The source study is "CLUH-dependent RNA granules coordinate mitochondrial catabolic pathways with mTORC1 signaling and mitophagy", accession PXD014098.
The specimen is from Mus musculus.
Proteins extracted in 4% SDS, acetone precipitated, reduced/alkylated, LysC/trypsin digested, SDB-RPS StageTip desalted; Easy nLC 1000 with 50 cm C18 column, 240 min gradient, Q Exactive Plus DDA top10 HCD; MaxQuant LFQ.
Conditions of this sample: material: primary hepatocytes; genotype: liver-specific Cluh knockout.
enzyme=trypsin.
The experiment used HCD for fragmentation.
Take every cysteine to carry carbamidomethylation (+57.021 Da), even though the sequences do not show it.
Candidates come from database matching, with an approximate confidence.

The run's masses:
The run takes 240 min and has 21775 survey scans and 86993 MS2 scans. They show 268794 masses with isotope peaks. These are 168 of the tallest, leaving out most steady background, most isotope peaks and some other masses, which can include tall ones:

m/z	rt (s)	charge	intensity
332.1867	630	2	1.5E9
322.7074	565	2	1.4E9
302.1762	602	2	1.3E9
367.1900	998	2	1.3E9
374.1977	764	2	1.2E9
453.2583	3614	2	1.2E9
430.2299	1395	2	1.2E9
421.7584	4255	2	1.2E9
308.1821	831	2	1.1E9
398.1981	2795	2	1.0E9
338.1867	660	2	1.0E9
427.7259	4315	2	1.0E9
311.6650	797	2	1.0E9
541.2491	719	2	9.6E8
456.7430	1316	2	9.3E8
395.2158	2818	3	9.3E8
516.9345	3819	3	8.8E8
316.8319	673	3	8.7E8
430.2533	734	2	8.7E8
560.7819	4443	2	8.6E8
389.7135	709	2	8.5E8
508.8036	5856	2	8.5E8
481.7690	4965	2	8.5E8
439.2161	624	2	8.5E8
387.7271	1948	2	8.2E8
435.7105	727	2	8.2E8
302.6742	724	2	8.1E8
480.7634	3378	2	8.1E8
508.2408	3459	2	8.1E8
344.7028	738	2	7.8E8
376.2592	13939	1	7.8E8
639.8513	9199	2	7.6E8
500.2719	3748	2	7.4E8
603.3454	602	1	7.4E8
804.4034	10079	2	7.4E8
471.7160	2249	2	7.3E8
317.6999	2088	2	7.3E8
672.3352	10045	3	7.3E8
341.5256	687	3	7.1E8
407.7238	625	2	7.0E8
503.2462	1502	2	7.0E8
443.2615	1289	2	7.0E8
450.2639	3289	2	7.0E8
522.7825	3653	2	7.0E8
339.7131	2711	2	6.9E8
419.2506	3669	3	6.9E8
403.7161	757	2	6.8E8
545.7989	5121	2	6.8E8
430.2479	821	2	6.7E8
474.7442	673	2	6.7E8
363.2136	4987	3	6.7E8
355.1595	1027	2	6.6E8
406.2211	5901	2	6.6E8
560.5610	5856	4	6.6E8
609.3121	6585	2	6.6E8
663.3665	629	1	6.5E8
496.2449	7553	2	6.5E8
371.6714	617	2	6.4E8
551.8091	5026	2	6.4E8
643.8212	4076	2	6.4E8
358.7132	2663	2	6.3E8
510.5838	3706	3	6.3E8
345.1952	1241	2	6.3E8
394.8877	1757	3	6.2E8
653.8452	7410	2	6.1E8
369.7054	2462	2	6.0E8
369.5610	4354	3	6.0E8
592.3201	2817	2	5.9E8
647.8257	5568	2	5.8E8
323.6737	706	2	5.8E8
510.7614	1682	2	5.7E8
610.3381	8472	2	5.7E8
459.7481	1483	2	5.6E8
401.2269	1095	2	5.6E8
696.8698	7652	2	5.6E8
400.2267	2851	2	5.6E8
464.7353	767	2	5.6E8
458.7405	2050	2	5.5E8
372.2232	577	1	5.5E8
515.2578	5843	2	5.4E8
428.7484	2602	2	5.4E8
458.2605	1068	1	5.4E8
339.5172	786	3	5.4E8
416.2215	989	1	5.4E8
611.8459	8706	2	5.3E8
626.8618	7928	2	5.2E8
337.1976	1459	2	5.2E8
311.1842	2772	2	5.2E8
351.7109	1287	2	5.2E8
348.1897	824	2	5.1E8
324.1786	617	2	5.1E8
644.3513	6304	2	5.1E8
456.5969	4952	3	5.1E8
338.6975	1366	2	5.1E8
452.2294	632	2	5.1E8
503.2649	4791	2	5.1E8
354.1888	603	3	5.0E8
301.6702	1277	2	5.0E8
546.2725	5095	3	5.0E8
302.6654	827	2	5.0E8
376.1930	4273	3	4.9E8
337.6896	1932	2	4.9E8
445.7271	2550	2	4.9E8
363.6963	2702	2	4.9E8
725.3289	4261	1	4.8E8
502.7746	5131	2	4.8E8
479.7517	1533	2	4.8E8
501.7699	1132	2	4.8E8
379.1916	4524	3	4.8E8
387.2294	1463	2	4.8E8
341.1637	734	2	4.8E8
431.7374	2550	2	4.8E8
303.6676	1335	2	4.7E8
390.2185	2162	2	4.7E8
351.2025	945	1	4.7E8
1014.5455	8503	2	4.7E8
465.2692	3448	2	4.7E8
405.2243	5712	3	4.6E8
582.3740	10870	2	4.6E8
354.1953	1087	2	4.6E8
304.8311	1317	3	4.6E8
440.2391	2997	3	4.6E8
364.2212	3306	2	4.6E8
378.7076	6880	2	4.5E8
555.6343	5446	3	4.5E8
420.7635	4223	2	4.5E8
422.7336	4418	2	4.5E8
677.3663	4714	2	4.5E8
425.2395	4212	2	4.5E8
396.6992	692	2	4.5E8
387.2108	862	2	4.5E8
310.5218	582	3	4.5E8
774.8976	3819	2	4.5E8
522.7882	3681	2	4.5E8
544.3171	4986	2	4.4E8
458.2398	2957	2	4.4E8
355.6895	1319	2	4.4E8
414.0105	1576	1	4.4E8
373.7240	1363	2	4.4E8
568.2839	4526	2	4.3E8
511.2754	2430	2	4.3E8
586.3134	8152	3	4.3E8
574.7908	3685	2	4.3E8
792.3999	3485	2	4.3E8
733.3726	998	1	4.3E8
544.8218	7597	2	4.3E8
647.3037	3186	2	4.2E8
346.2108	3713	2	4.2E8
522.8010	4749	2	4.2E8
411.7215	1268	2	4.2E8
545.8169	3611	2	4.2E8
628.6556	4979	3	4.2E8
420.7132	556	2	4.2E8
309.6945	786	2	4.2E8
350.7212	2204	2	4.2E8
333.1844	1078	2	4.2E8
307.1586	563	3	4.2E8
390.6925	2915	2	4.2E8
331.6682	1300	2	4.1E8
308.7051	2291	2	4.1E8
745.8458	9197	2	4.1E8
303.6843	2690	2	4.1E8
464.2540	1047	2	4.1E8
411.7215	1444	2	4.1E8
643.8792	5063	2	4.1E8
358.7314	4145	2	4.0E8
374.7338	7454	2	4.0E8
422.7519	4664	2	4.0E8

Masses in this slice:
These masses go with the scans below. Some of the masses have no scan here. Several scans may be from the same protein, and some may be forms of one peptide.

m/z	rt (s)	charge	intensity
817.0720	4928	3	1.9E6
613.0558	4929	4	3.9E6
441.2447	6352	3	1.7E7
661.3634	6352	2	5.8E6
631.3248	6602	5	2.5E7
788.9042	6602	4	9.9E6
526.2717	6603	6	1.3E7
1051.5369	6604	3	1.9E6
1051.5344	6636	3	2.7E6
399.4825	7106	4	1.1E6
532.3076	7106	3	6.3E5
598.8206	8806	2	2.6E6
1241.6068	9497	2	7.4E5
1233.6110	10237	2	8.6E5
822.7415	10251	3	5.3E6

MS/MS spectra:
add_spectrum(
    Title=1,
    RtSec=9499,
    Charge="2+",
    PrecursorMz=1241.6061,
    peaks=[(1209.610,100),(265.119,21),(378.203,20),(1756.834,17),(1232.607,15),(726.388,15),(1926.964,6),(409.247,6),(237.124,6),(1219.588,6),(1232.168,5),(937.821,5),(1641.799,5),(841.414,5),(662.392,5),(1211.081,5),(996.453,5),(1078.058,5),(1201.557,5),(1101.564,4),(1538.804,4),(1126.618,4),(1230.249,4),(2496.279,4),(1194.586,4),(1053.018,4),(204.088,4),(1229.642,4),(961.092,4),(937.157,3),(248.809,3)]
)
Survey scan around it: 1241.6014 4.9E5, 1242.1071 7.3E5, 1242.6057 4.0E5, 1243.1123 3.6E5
Identified fragments:
409.247 → y3 +YVK
726.388 → y6 +GLM(ox)
841.414 → y7 +D
996.453 → y16 2+
1053.018 → y17 2+ +I
265.119 → b2 +TY
378.203 → b3 +I
1641.799 → b13
1756.834 → b14 +D
662.392 → y6-CH4SO
237.124 → a2
1209.610 → precursor-CH4SO 2+
1232.607 → precursor-H2O 2+
First choice: TYIITCQYDVLRDDGLM(ox)YVK
Estimated confidence: 0.90

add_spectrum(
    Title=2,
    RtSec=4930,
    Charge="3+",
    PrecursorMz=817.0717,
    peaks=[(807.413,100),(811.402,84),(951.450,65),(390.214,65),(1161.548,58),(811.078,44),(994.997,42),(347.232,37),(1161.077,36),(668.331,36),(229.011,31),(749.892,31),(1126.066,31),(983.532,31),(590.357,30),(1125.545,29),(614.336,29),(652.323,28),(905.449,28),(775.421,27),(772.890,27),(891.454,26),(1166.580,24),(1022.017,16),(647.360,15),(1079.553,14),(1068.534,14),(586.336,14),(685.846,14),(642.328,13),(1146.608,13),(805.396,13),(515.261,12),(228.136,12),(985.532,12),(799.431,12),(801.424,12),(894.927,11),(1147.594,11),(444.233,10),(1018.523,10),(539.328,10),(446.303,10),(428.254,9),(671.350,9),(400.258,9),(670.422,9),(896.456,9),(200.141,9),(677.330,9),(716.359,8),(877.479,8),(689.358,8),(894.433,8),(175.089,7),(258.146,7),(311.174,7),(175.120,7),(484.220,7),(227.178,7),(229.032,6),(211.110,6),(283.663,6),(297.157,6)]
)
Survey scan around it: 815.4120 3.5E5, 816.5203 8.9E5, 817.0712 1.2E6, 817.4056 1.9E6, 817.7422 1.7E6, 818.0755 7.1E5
Identified fragments:
668.331 → y6
894.433 → y8 +PE
951.450 → y9 +G
1079.553 → y10 +K
1166.580 → y11 +S
652.323 → y12 2+ +H
716.359 → y13 2+ +Q
772.890 → y14 2+ +I
894.927 → y16 2+ +ED
994.997 → y18 2+ +SL
1068.534 → y19 2+ +F
1125.545 → y20 2+ +N
1161.077 → y21 2+ +A
200.141 → b2 +KA
905.449 → b8
1018.523 → b9 +I
1146.608 → b10 +Q
642.328 → b11 2+ +H
685.846 → b12 2+ +S
749.892 → b13 2+ +K
891.454 → b16 2+ +GPE
297.157 → b3-NH3
444.233 → b4-NH3
677.330 → b12-NH3 2+
811.078 → precursor-H2O 3+
811.402 → precursor-NH3 3+
First choice: KANFSLEDIQHSKGPEPYSSSK
Estimated confidence: 0.99

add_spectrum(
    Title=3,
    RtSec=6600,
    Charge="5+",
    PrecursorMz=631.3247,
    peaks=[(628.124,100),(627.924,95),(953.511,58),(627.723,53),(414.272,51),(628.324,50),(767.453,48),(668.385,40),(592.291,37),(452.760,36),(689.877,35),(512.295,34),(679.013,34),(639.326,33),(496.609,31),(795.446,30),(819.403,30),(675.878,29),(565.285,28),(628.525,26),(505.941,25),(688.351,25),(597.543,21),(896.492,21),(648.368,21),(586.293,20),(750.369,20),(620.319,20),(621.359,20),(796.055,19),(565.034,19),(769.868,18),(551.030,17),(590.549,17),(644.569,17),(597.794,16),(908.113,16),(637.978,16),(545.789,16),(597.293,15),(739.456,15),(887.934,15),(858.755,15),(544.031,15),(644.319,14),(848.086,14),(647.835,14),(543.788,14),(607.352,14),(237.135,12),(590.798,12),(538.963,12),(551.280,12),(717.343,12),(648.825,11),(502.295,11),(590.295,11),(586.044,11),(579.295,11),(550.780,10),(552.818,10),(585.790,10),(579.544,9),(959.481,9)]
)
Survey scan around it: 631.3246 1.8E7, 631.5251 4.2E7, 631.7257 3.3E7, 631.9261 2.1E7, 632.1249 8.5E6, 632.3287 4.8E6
Identified fragments:
414.272 → y4
648.368 → y6 +SF
795.446 → y7 +F
896.492 → y8 +T
953.511 → y9 +G
545.789 → y10 2+ +H
647.835 → y12 2+ +GF
769.868 → y14 2+ +ED
819.403 → y15 2+ +V
887.934 → y16 2+ +H
592.291 → y16 3+
637.978 → y17 3+ +H
717.343 → y19 3+ +TH
750.369 → y20 3+ +V
796.055 → y21 3+ +H
848.086 → y23 3+ +GV
512.295 → b4
668.385 → b6 +VG
767.453 → b7 +V
452.760 → b8 2+ +H
502.295 → b9 2+ +V
552.818 → b10 2+ +T
689.877 → b12 2+ +HH
505.941 → b13 3+ +H
538.963 → b14 3+ +V
620.319 → b16 3+ +ED
639.326 → b17 3+ +G
688.351 → b18 3+ +F
739.456 → a7
627.723 → precursor-H2O 5+
627.924 → precursor-NH3 5+
237.135 → int(VH)
628.124 → precursor-NH3 5+ M+1
628.324 → precursor-NH3 5+ M+2
628.525 → precursor-NH3 5+ M+3
First choice: RLQNVGVHVTHHHVEDGFHGTFSFPGLK
Estimated confidence: 0.99

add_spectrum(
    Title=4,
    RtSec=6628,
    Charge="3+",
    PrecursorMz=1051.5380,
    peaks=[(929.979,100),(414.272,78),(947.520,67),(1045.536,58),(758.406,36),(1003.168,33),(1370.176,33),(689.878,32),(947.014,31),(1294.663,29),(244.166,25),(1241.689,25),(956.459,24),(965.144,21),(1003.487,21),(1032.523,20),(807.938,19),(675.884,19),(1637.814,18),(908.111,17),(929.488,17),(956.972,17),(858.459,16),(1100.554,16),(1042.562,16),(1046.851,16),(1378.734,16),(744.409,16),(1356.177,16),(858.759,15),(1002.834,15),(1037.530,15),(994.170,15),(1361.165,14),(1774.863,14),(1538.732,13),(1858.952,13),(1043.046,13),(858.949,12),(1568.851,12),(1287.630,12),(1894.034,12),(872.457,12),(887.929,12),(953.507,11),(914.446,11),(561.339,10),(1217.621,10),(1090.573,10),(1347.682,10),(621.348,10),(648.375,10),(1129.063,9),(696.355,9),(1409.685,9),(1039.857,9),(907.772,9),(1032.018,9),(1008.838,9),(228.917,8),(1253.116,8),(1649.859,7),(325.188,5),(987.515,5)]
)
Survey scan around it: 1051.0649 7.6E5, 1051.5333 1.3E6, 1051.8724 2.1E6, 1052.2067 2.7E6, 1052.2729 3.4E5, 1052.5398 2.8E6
The same neutral mass as scan 3, in a different charge state and at about the same time. Recurring here: that scan's b12 2+, y4, y6, y9 and y16 2+.
Identified fragments:
414.272 → y4
561.339 → y5 +F
648.375 → y6 +S
953.507 → y9 +GTF
1090.573 → y10 +H
1294.663 → y12 +GF
1409.685 → y13 +D
1538.732 → y14 +E
1637.814 → y15 +V
1774.863 → y16 +H
887.929 → y16 2+
956.459 → y17 2+ +H
1241.689 → b11
621.348 → b11 2+
1378.734 → b12 +H
689.878 → b12 2+
758.406 → b13 2+ +H
807.938 → b14 2+ +V
872.457 → b15 2+ +E
1858.952 → b16 +D
929.979 → b16 2+
1032.018 → b18 2+ +GF
1100.554 → b19 2+ +H
1129.063 → b20 2+ +G
1253.116 → b22 2+ +TF
1370.176 → b24 2+ +SF
1287.630 → b23-H2O 2+
1361.165 → b24-H2O 2+
1045.536 → precursor-H2O 3+
1032.523 → b18 2+ M+1
First choice: RLQNVGVHVTHHHVEDGFHGTFSFPGLK
Estimated confidence: 0.90

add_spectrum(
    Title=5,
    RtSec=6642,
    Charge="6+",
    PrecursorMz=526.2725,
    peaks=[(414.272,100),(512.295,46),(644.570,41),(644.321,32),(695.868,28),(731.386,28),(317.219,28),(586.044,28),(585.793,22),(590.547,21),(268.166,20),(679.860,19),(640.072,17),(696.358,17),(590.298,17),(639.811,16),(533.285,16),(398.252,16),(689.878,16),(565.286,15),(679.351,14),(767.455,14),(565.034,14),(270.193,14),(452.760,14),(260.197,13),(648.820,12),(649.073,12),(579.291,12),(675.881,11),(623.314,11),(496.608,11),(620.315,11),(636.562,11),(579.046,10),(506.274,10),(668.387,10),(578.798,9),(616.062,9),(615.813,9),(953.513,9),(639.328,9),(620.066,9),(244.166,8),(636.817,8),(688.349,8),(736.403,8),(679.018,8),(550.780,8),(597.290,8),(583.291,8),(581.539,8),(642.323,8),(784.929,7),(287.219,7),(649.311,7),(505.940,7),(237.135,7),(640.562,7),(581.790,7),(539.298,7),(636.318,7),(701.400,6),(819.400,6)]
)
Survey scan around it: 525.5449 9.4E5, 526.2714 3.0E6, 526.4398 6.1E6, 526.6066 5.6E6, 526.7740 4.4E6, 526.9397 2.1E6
Same neutral mass as scan 4, in a different charge state and at about the same time. Recurring here: that scan's b12 2+, y4 and y9.
Identified fragments:
260.197 → y2 +LK
317.219 → y3 +G
414.272 → y4 +P
953.513 → y9
819.400 → y15 2+
270.193 → b2 +RL
398.252 → b3 +Q
512.295 → b4 +N
668.387 → b6 +VG
767.455 → b7 +V
452.760 → b8 2+ +H
689.878 → b12 2+
505.940 → b13 3+ +H
620.315 → b16 3+ +VED
639.328 → b17 3+ +G
688.349 → b18 3+ +F
268.166 → int(PGL)
506.274 → b13 3+ M+1
First choice: RLQNVGVHVTHHHVEDGFHGTFSFPGLK
Estimated confidence: 0.99

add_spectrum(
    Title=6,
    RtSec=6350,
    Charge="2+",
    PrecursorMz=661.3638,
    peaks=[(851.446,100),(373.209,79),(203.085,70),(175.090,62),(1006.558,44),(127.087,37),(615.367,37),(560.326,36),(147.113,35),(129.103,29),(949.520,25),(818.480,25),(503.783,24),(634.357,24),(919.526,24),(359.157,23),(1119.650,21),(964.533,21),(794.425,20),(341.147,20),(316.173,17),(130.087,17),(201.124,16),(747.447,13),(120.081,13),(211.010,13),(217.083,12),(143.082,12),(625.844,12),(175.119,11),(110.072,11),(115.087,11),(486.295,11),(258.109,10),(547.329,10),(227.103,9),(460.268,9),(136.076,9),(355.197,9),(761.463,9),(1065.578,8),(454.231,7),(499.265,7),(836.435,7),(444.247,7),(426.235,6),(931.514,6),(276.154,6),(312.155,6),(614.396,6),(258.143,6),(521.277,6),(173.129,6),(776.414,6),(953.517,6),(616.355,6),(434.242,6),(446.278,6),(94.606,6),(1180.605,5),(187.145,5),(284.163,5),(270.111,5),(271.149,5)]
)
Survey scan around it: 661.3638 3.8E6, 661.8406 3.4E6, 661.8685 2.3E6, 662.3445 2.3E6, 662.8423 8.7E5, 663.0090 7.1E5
Identified fragments:
147.113 → y1 +K
276.154 → y2 +E
373.209 → y3 +P
486.295 → y4 +I
761.463 → y6 +FK
818.480 → y7 +G
919.526 → y8 +T
460.268 → y8 2+
1006.558 → y9 +S
503.783 → y9 2+
1119.650 → y10 +L
560.326 → y10 2+
625.844 → y11 2+ +M
203.085 → b2 +AM
316.173 → b3 +L
836.435 → b8
949.520 → b9 +I
129.103 → y1-H2O
130.087 → y1-NH3
258.143 → y2-H2O
355.197 → y3-H2O
931.514 → b9-H2O
175.090 → a2
173.129 → int(LS-CO)
201.124 → int(LS)
227.103 → int(PE)
434.242 → int(TGFK)
446.278 → int(GFKI)
120.081 → immonium F
First choice: AMLSTGFKIPEK
Estimated confidence: 0.99
Probably co-isolated: AADTIGYPVM(ox)IR [z=2] - b2 143.082, y1 175.119, b3 258.109, b4 359.157, y6 794.425, y7 851.446, y8 964.533, y9 1065.578, y10 1180.605

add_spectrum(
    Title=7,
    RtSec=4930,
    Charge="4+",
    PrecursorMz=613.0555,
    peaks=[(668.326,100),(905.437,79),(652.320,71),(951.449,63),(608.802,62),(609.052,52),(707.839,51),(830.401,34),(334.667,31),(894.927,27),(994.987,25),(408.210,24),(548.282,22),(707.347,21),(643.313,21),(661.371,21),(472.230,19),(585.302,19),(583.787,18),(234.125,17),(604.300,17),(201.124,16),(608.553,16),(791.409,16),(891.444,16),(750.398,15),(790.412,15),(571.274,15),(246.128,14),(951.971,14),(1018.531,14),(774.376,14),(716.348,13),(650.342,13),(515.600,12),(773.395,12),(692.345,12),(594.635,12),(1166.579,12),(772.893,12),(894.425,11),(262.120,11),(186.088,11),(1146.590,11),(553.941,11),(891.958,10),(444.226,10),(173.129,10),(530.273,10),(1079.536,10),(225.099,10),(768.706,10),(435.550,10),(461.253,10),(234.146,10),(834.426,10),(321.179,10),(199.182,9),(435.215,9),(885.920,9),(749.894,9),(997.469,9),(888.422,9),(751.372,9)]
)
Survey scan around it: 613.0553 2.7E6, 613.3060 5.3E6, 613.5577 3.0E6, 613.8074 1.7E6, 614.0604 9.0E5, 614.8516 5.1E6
Same neutral mass as scan 2, at another charge and at about the same time. The peaks in common include scan 2's y9, y10, y11, y12 2+, y13 2+, y14 2+, y16 2+ and y18 2+.
Identified fragments:
234.146 → y2 +SK
321.179 → y3 +S
408.210 → y4 +S
571.274 → y5 +Y
668.326 → y6 +P
334.667 → y6 2+
894.425 → y8 +PE
951.449 → y9 +G
1079.536 → y10 +K
1166.579 → y11 +S
583.787 → y11 2+
652.320 → y12 2+ +H
435.215 → y12 3+
716.348 → y13 2+ +Q
772.893 → y14 2+ +I
515.600 → y14 3+
830.401 → y15 2+ +D
553.941 → y15 3+
894.927 → y16 2+ +E
994.987 → y18 2+ +SL
774.376 → y21 3+ +ANF
461.253 → b4
548.282 → b5 +S
661.371 → b6 +L
790.412 → b7 +E
905.437 → b8 +D
1018.531 → b9 +I
1146.590 → b10 +Q
749.894 → b13 2+ +HSK
891.444 → b16 2+ +GPE
594.635 → b16 3+
643.313 → y12-H2O 2+
707.347 → y13-H2O 2+
707.839 → y13-NH3 2+
885.920 → y16-H2O 2+
444.226 → b4-NH3
530.273 → b5-H2O
773.395 → b7-NH3
888.422 → b8-NH3
608.553 → precursor-H2O 4+
608.802 → precursor-NH3 4+
173.129 → int(SL-CO)
186.088 → int(AN)
201.124 → int(SL)
225.099 → int(HS)
234.125 → int(NF-CO)
262.120 → int(NF)
435.550 → y12 3+ M+1
609.052 → precursor-NH3 4+ M+1
750.398 → b13 2+ M+1
First choice: KANFSLEDIQHSKGPEPYSSSK
Estimated confidence: 0.99

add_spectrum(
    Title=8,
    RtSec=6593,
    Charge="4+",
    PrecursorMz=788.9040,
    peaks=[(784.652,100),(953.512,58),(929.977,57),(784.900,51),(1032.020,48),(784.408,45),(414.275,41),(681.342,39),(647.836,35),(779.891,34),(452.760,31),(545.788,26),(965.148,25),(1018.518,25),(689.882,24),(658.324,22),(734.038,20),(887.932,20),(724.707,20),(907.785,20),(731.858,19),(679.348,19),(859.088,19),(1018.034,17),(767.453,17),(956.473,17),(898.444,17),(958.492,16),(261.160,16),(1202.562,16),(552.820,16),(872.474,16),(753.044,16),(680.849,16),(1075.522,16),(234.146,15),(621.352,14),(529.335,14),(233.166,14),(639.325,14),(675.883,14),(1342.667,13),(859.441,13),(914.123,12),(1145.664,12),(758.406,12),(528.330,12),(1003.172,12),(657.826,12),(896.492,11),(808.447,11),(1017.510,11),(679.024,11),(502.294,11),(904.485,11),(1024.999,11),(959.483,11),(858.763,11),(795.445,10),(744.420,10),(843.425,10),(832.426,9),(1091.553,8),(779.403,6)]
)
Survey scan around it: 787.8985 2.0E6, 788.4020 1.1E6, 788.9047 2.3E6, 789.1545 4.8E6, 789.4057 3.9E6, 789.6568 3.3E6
The same neutral mass as scan 3, in a different charge state and at about the same time. Recurring here: that scan's b17 3+, y4, y7, y8, y9, y10 2+, y12 2+ and y16 2+.
Identified fragments:
414.275 → y4
795.445 → y7 +FSF
896.492 → y8 +T
953.512 → y9 +G
545.788 → y10 2+ +H
647.836 → y12 2+ +GF
887.932 → y16 2+
956.473 → y17 2+ +H
1024.999 → y18 2+ +H
1075.522 → y19 2+ +T
767.453 → b7
452.760 → b8 2+ +H
502.294 → b9 2+ +V
552.820 → b10 2+ +T
621.352 → b11 2+ +H
689.882 → b12 2+ +H
758.406 → b13 2+ +H
872.474 → b15 2+ +VE
929.977 → b16 2+ +D
958.492 → b17 2+ +G
639.325 → b17 3+
1032.020 → b18 2+ +F
734.038 → b19 3+ +H
753.044 → b20 3+ +G
965.148 → b26 3+
1091.553 → b19-H2O 2+
784.408 → precursor-H2O 4+
784.652 → precursor-NH3 4+
784.900 → precursor-NH3 4+ M+1
First choice: RLQNVGVHVTHHHVEDGFHGTFSFPGLK
Estimated confidence: 0.99

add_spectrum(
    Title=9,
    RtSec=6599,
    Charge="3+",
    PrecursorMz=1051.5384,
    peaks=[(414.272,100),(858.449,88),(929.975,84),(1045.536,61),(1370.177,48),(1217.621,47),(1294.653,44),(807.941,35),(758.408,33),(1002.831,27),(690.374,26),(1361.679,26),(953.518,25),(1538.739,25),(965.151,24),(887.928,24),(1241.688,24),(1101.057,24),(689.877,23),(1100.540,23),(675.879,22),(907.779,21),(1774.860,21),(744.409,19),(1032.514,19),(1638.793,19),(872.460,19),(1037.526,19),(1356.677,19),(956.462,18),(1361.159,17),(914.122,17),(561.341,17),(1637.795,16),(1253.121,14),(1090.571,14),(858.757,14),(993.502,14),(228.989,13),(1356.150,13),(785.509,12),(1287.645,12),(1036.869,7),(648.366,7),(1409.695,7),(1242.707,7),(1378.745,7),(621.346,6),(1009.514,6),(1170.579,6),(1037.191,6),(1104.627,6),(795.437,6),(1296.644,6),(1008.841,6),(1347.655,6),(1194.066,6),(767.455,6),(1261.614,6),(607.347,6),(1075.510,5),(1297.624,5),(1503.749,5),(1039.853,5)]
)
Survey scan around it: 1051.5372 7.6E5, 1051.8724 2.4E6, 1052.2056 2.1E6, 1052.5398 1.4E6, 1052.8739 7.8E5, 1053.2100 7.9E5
Same precursor as scan 4 and at about the same time. Shared peaks include that scan's y10, y12, y13, y14, y15, y16, y16 2+ and y17 2+.
Identified fragments:
414.272 → y4
561.341 → y5 +F
648.366 → y6 +S
795.437 → y7 +F
953.518 → y9 +GT
1090.571 → y10 +H
1294.653 → y12 +GF
1409.695 → y13 +D
1538.739 → y14 +E
1637.795 → y15 +V
1774.860 → y16 +H
887.928 → y16 2+
956.462 → y17 2+ +H
1075.510 → y19 2+ +TH
767.455 → b7
1104.627 → b10 +HVT
1241.688 → b11 +H
621.346 → b11 2+
1378.745 → b12 +H
689.877 → b12 2+
758.408 → b13 2+ +H
807.941 → b14 2+ +V
872.460 → b15 2+ +E
929.975 → b16 2+ +D
1100.540 → b19 2+ +GFH
1253.121 → b22 2+ +GTF
1296.644 → b23 2+ +S
1370.177 → b24 2+ +F
1503.749 → b27 2+ +PGL
1170.579 → b21-H2O 2+
1287.645 → b23-H2O 2+
1361.159 → b24-H2O 2+
1045.536 → precursor-H2O 3+
690.374 → b12 2+ M+1
1638.793 → y15 M+1
First choice: RLQNVGVHVTHHHVEDGFHGTFSFPGLK
Estimated confidence: 0.99

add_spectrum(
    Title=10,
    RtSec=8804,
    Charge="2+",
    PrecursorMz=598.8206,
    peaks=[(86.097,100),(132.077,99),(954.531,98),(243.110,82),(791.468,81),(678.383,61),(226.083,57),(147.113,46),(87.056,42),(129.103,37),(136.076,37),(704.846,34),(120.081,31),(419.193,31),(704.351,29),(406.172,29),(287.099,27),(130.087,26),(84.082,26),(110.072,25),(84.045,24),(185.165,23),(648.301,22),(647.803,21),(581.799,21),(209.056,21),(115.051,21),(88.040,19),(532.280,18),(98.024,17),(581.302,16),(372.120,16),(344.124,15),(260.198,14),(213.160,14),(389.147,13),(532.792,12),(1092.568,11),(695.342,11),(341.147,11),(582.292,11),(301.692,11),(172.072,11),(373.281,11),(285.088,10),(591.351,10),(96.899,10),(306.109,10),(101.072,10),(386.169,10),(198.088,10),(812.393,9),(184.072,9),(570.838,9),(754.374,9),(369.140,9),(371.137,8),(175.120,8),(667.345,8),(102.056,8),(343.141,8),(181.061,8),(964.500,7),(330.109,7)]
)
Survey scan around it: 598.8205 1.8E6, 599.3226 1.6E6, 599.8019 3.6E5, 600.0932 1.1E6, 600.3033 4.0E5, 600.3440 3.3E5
Identified fragments:
147.113 → y1 +K
260.198 → y2 +I
373.281 → y3 +L
591.351 → y4 +W(diox)
678.383 → y5 +S
791.468 → y6 +L
954.531 → y7 +Y
243.110 → b2 +NQ
406.172 → b3 +Y
129.103 → y1-H2O
130.087 → y1-NH3
532.792 → y8-H2O 2+
226.083 → b2-NH3
389.147 → b3-NH3
87.056 → a1
306.109 → int(SW(diox))
419.193 → int(LSW(diox))
532.280 → int(LSW(diox)L)
84.045 → immonium Q-NH3
84.082 → immonium K-NH3
86.097 → immonium L/I
101.072 → immonium Q
136.076 → immonium Y
First choice: NQYLSW(diox)LIK
Estimated confidence: 0.90

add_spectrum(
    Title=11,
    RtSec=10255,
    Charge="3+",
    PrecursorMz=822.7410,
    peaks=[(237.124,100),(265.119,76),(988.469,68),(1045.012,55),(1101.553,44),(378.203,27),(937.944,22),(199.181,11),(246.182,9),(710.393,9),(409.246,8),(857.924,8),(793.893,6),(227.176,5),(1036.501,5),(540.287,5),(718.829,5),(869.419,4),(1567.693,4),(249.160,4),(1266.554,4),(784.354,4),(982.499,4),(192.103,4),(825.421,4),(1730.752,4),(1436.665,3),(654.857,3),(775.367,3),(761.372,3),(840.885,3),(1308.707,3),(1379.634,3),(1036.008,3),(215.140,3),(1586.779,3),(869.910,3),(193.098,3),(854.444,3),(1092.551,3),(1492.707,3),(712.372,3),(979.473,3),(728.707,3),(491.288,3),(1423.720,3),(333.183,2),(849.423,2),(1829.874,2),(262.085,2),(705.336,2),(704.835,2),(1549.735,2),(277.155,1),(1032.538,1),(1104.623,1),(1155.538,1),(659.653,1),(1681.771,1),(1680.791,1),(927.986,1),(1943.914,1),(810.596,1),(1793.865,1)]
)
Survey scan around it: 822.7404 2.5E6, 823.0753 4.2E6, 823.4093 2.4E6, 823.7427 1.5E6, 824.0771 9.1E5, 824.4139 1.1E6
Compared with scan 1, the neutral mass is about 16.00 Da lighter. The peaks in common include scan 1's b2, b3 and y3. Shifted by that mass, divided by the ion's charge: scan 1's y6 to 710.393, y7 to 825.421, y16 2+ to 988.469, y17 2+ to 1045.012.
Identified fragments:
246.182 → y2 +VK
409.246 → y3 +Y
540.287 → y4 +M
710.393 → y6 +GL
825.421 → y7 +D
1308.707 → y11
654.857 → y11 2+
1423.720 → y12 +D
712.372 → y12 2+
1586.779 → y13 +Y
793.893 → y13 2+
857.924 → y14 2+ +Q
937.944 → y15 2+ +C
988.469 → y16 2+ +T
1045.012 → y17 2+ +I
1101.553 → y18 2+ +I
265.119 → b2 +TY
378.203 → b3 +I
491.288 → b4 +I
849.423 → y14-NH3 2+
1036.008 → y17-H2O 2+
1036.501 → y17-NH3 2+
1092.551 → y18-H2O 2+
869.910 → b14-H2O 2+
237.124 → a2
199.181 → int(II-CO)
215.140 → int(IT)
227.176 → int(II)
249.160 → int(YI-CO)
262.085 → int(TC)
277.155 → int(YI)
First choice: TYIITCQYDVLRDDGLMYVK
Estimated confidence: 0.99

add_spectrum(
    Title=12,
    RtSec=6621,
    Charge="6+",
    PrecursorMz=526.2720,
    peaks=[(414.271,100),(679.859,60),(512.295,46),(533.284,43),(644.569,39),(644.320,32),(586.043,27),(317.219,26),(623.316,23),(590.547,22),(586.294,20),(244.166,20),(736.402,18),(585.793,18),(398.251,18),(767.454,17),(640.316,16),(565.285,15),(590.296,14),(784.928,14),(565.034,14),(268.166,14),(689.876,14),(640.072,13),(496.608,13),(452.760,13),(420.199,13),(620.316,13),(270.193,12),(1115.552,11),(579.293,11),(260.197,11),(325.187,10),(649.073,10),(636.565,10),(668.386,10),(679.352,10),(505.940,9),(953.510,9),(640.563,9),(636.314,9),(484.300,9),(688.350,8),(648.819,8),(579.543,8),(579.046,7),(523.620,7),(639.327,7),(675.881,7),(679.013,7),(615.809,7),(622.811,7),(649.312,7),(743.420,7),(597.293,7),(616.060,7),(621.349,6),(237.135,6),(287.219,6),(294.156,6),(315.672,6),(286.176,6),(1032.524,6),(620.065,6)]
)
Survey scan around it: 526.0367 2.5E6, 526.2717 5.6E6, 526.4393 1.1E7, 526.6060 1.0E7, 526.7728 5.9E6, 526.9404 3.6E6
Same neutral mass as scan 3, at another charge and at about the same time. Shared peaks include that scan's b8 2+, b12 2+, b13 3+, b16 3+, b17 3+, b18 3+, y4 and y9.
Identified fragments:
260.197 → y2 +LK
317.219 → y3 +G
414.271 → y4 +P
953.510 → y9
270.193 → b2 +RL
398.251 → b3 +Q
512.295 → b4 +N
668.386 → b6 +VG
767.454 → b7 +V
452.760 → b8 2+ +H
621.349 → b11 2+ +VTH
689.876 → b12 2+ +H
505.940 → b13 3+ +H
620.316 → b16 3+ +VED
639.327 → b17 3+ +G
688.350 → b18 3+ +F
484.300 → a4
268.166 → int(PGL)
294.156 → int(GVH)
First choice: RLQNVGVHVTHHHVEDGFHGTFSFPGLK
Estimated confidence: 0.99

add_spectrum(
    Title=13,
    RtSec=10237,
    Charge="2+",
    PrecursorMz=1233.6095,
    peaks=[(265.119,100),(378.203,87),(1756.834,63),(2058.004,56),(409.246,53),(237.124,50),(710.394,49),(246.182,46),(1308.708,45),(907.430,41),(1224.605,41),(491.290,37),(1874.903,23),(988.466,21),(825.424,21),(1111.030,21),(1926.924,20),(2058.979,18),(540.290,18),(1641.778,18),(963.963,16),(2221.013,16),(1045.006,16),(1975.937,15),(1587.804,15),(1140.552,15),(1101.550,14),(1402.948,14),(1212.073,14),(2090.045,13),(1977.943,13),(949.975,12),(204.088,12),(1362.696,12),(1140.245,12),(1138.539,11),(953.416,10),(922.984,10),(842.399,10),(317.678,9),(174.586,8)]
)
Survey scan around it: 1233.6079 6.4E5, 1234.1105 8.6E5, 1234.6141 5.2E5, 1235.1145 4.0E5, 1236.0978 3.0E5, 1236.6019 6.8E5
Same neutral mass as scan 11, in a different charge state and at about the same time. The peaks in common include scan 11's y3, y4, y6, y7, y11, y16 2+, y17 2+ and y18 2+.
Identified fragments:
246.182 → y2 +VK
409.246 → y3 +Y
540.290 → y4 +M
710.394 → y6 +GL
825.424 → y7 +D
1308.708 → y11
1874.903 → y15
1975.937 → y16 +T
988.466 → y16 2+
1045.006 → y17 2+ +I
1101.550 → y18 2+ +I
265.119 → b2 +TY
378.203 → b3 +I
491.290 → b4 +I
1641.778 → b13
1756.834 → b14 +D
907.430 → b15 2+ +G
1926.924 → b16 +L
963.963 → b16 2+
2058.004 → b17 +M
2221.013 → b18 +Y
1111.030 → b18 2+
237.124 → a2
1224.605 → precursor-H2O 2+
First choice: TYIITCQYDVLRDDGLMYVK
Estimated confidence: 0.99

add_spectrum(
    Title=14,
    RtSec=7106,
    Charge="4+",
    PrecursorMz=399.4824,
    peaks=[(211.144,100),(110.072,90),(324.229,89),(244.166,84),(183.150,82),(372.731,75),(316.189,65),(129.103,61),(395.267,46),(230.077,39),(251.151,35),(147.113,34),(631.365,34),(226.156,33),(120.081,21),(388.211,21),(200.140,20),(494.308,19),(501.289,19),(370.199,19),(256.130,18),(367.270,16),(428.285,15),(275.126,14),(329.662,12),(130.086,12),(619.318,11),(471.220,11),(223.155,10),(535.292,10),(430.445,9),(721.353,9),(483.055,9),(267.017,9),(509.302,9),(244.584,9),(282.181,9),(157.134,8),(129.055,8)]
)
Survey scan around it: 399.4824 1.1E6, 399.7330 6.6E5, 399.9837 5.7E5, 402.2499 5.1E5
Identified fragments:
147.113 → y1 +K
244.166 → y2 +P
494.308 → y4 +HL
631.365 → y5 +H
316.189 → y5 2+
372.731 → y6 2+ +L
211.144 → b2 +PL
324.229 → b3 +L
395.267 → b4 +A
509.302 → b5 +N
129.103 → y1-H2O
130.086 → y1-NH3
226.156 → y2-H2O
535.292 → y9-NH3 2+
721.353 → b7-NH3
183.150 → a2
367.270 → a4
223.155 → int(LH-CO)
230.077 → int(ND)
251.151 → int(LH)
275.126 → int(HH)
388.211 → int(LHH)
110.072 → immonium H
First choice: PLLANDNILHHLPK
Estimated confidence: 0.99

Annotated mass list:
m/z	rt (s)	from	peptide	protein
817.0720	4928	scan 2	KANFSLEDIQHSKGPEPYSSSK	Hsd17b7
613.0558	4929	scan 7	KANFSLEDIQHSKGPEPYSSSK	Hsd17b7
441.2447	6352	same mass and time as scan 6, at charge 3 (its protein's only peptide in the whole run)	AMLSTGFKIPEK	Cad (rests on one peptide)
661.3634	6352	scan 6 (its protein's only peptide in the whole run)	AMLSTGFKIPEK	Cad (rests on one peptide)
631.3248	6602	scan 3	RLQNVGVHVTHHHVEDGFHGTFSFPGLK	Aadac
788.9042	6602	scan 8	RLQNVGVHVTHHHVEDGFHGTFSFPGLK	Aadac
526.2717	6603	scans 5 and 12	RLQNVGVHVTHHHVEDGFHGTFSFPGLK	Aadac
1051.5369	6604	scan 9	RLQNVGVHVTHHHVEDGFHGTFSFPGLK	Aadac
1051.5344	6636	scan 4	RLQNVGVHVTHHHVEDGFHGTFSFPGLK	Aadac
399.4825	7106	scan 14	PLLANDNILHHLPK	Aadac
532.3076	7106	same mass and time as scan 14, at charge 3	PLLANDNILHHLPK	Aadac
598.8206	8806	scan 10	NQYLSW(diox)LIK	Aadac
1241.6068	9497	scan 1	TYIITCQYDVLRDDGLM(ox)YVK	Aadac
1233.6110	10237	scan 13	TYIITCQYDVLRDDGLMYVK	Aadac
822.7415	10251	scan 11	TYIITCQYDVLRDDGLMYVK	Aadac

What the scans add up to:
- Scans 1, 3, 4, 5, 8, 9, 10, 11, 12, 13 and 14: 4 peptides of Arylacetamide deacetylase (Aadac, Q99PG0). These scans cover residues 320-381 and 388-396 of its 398 residues.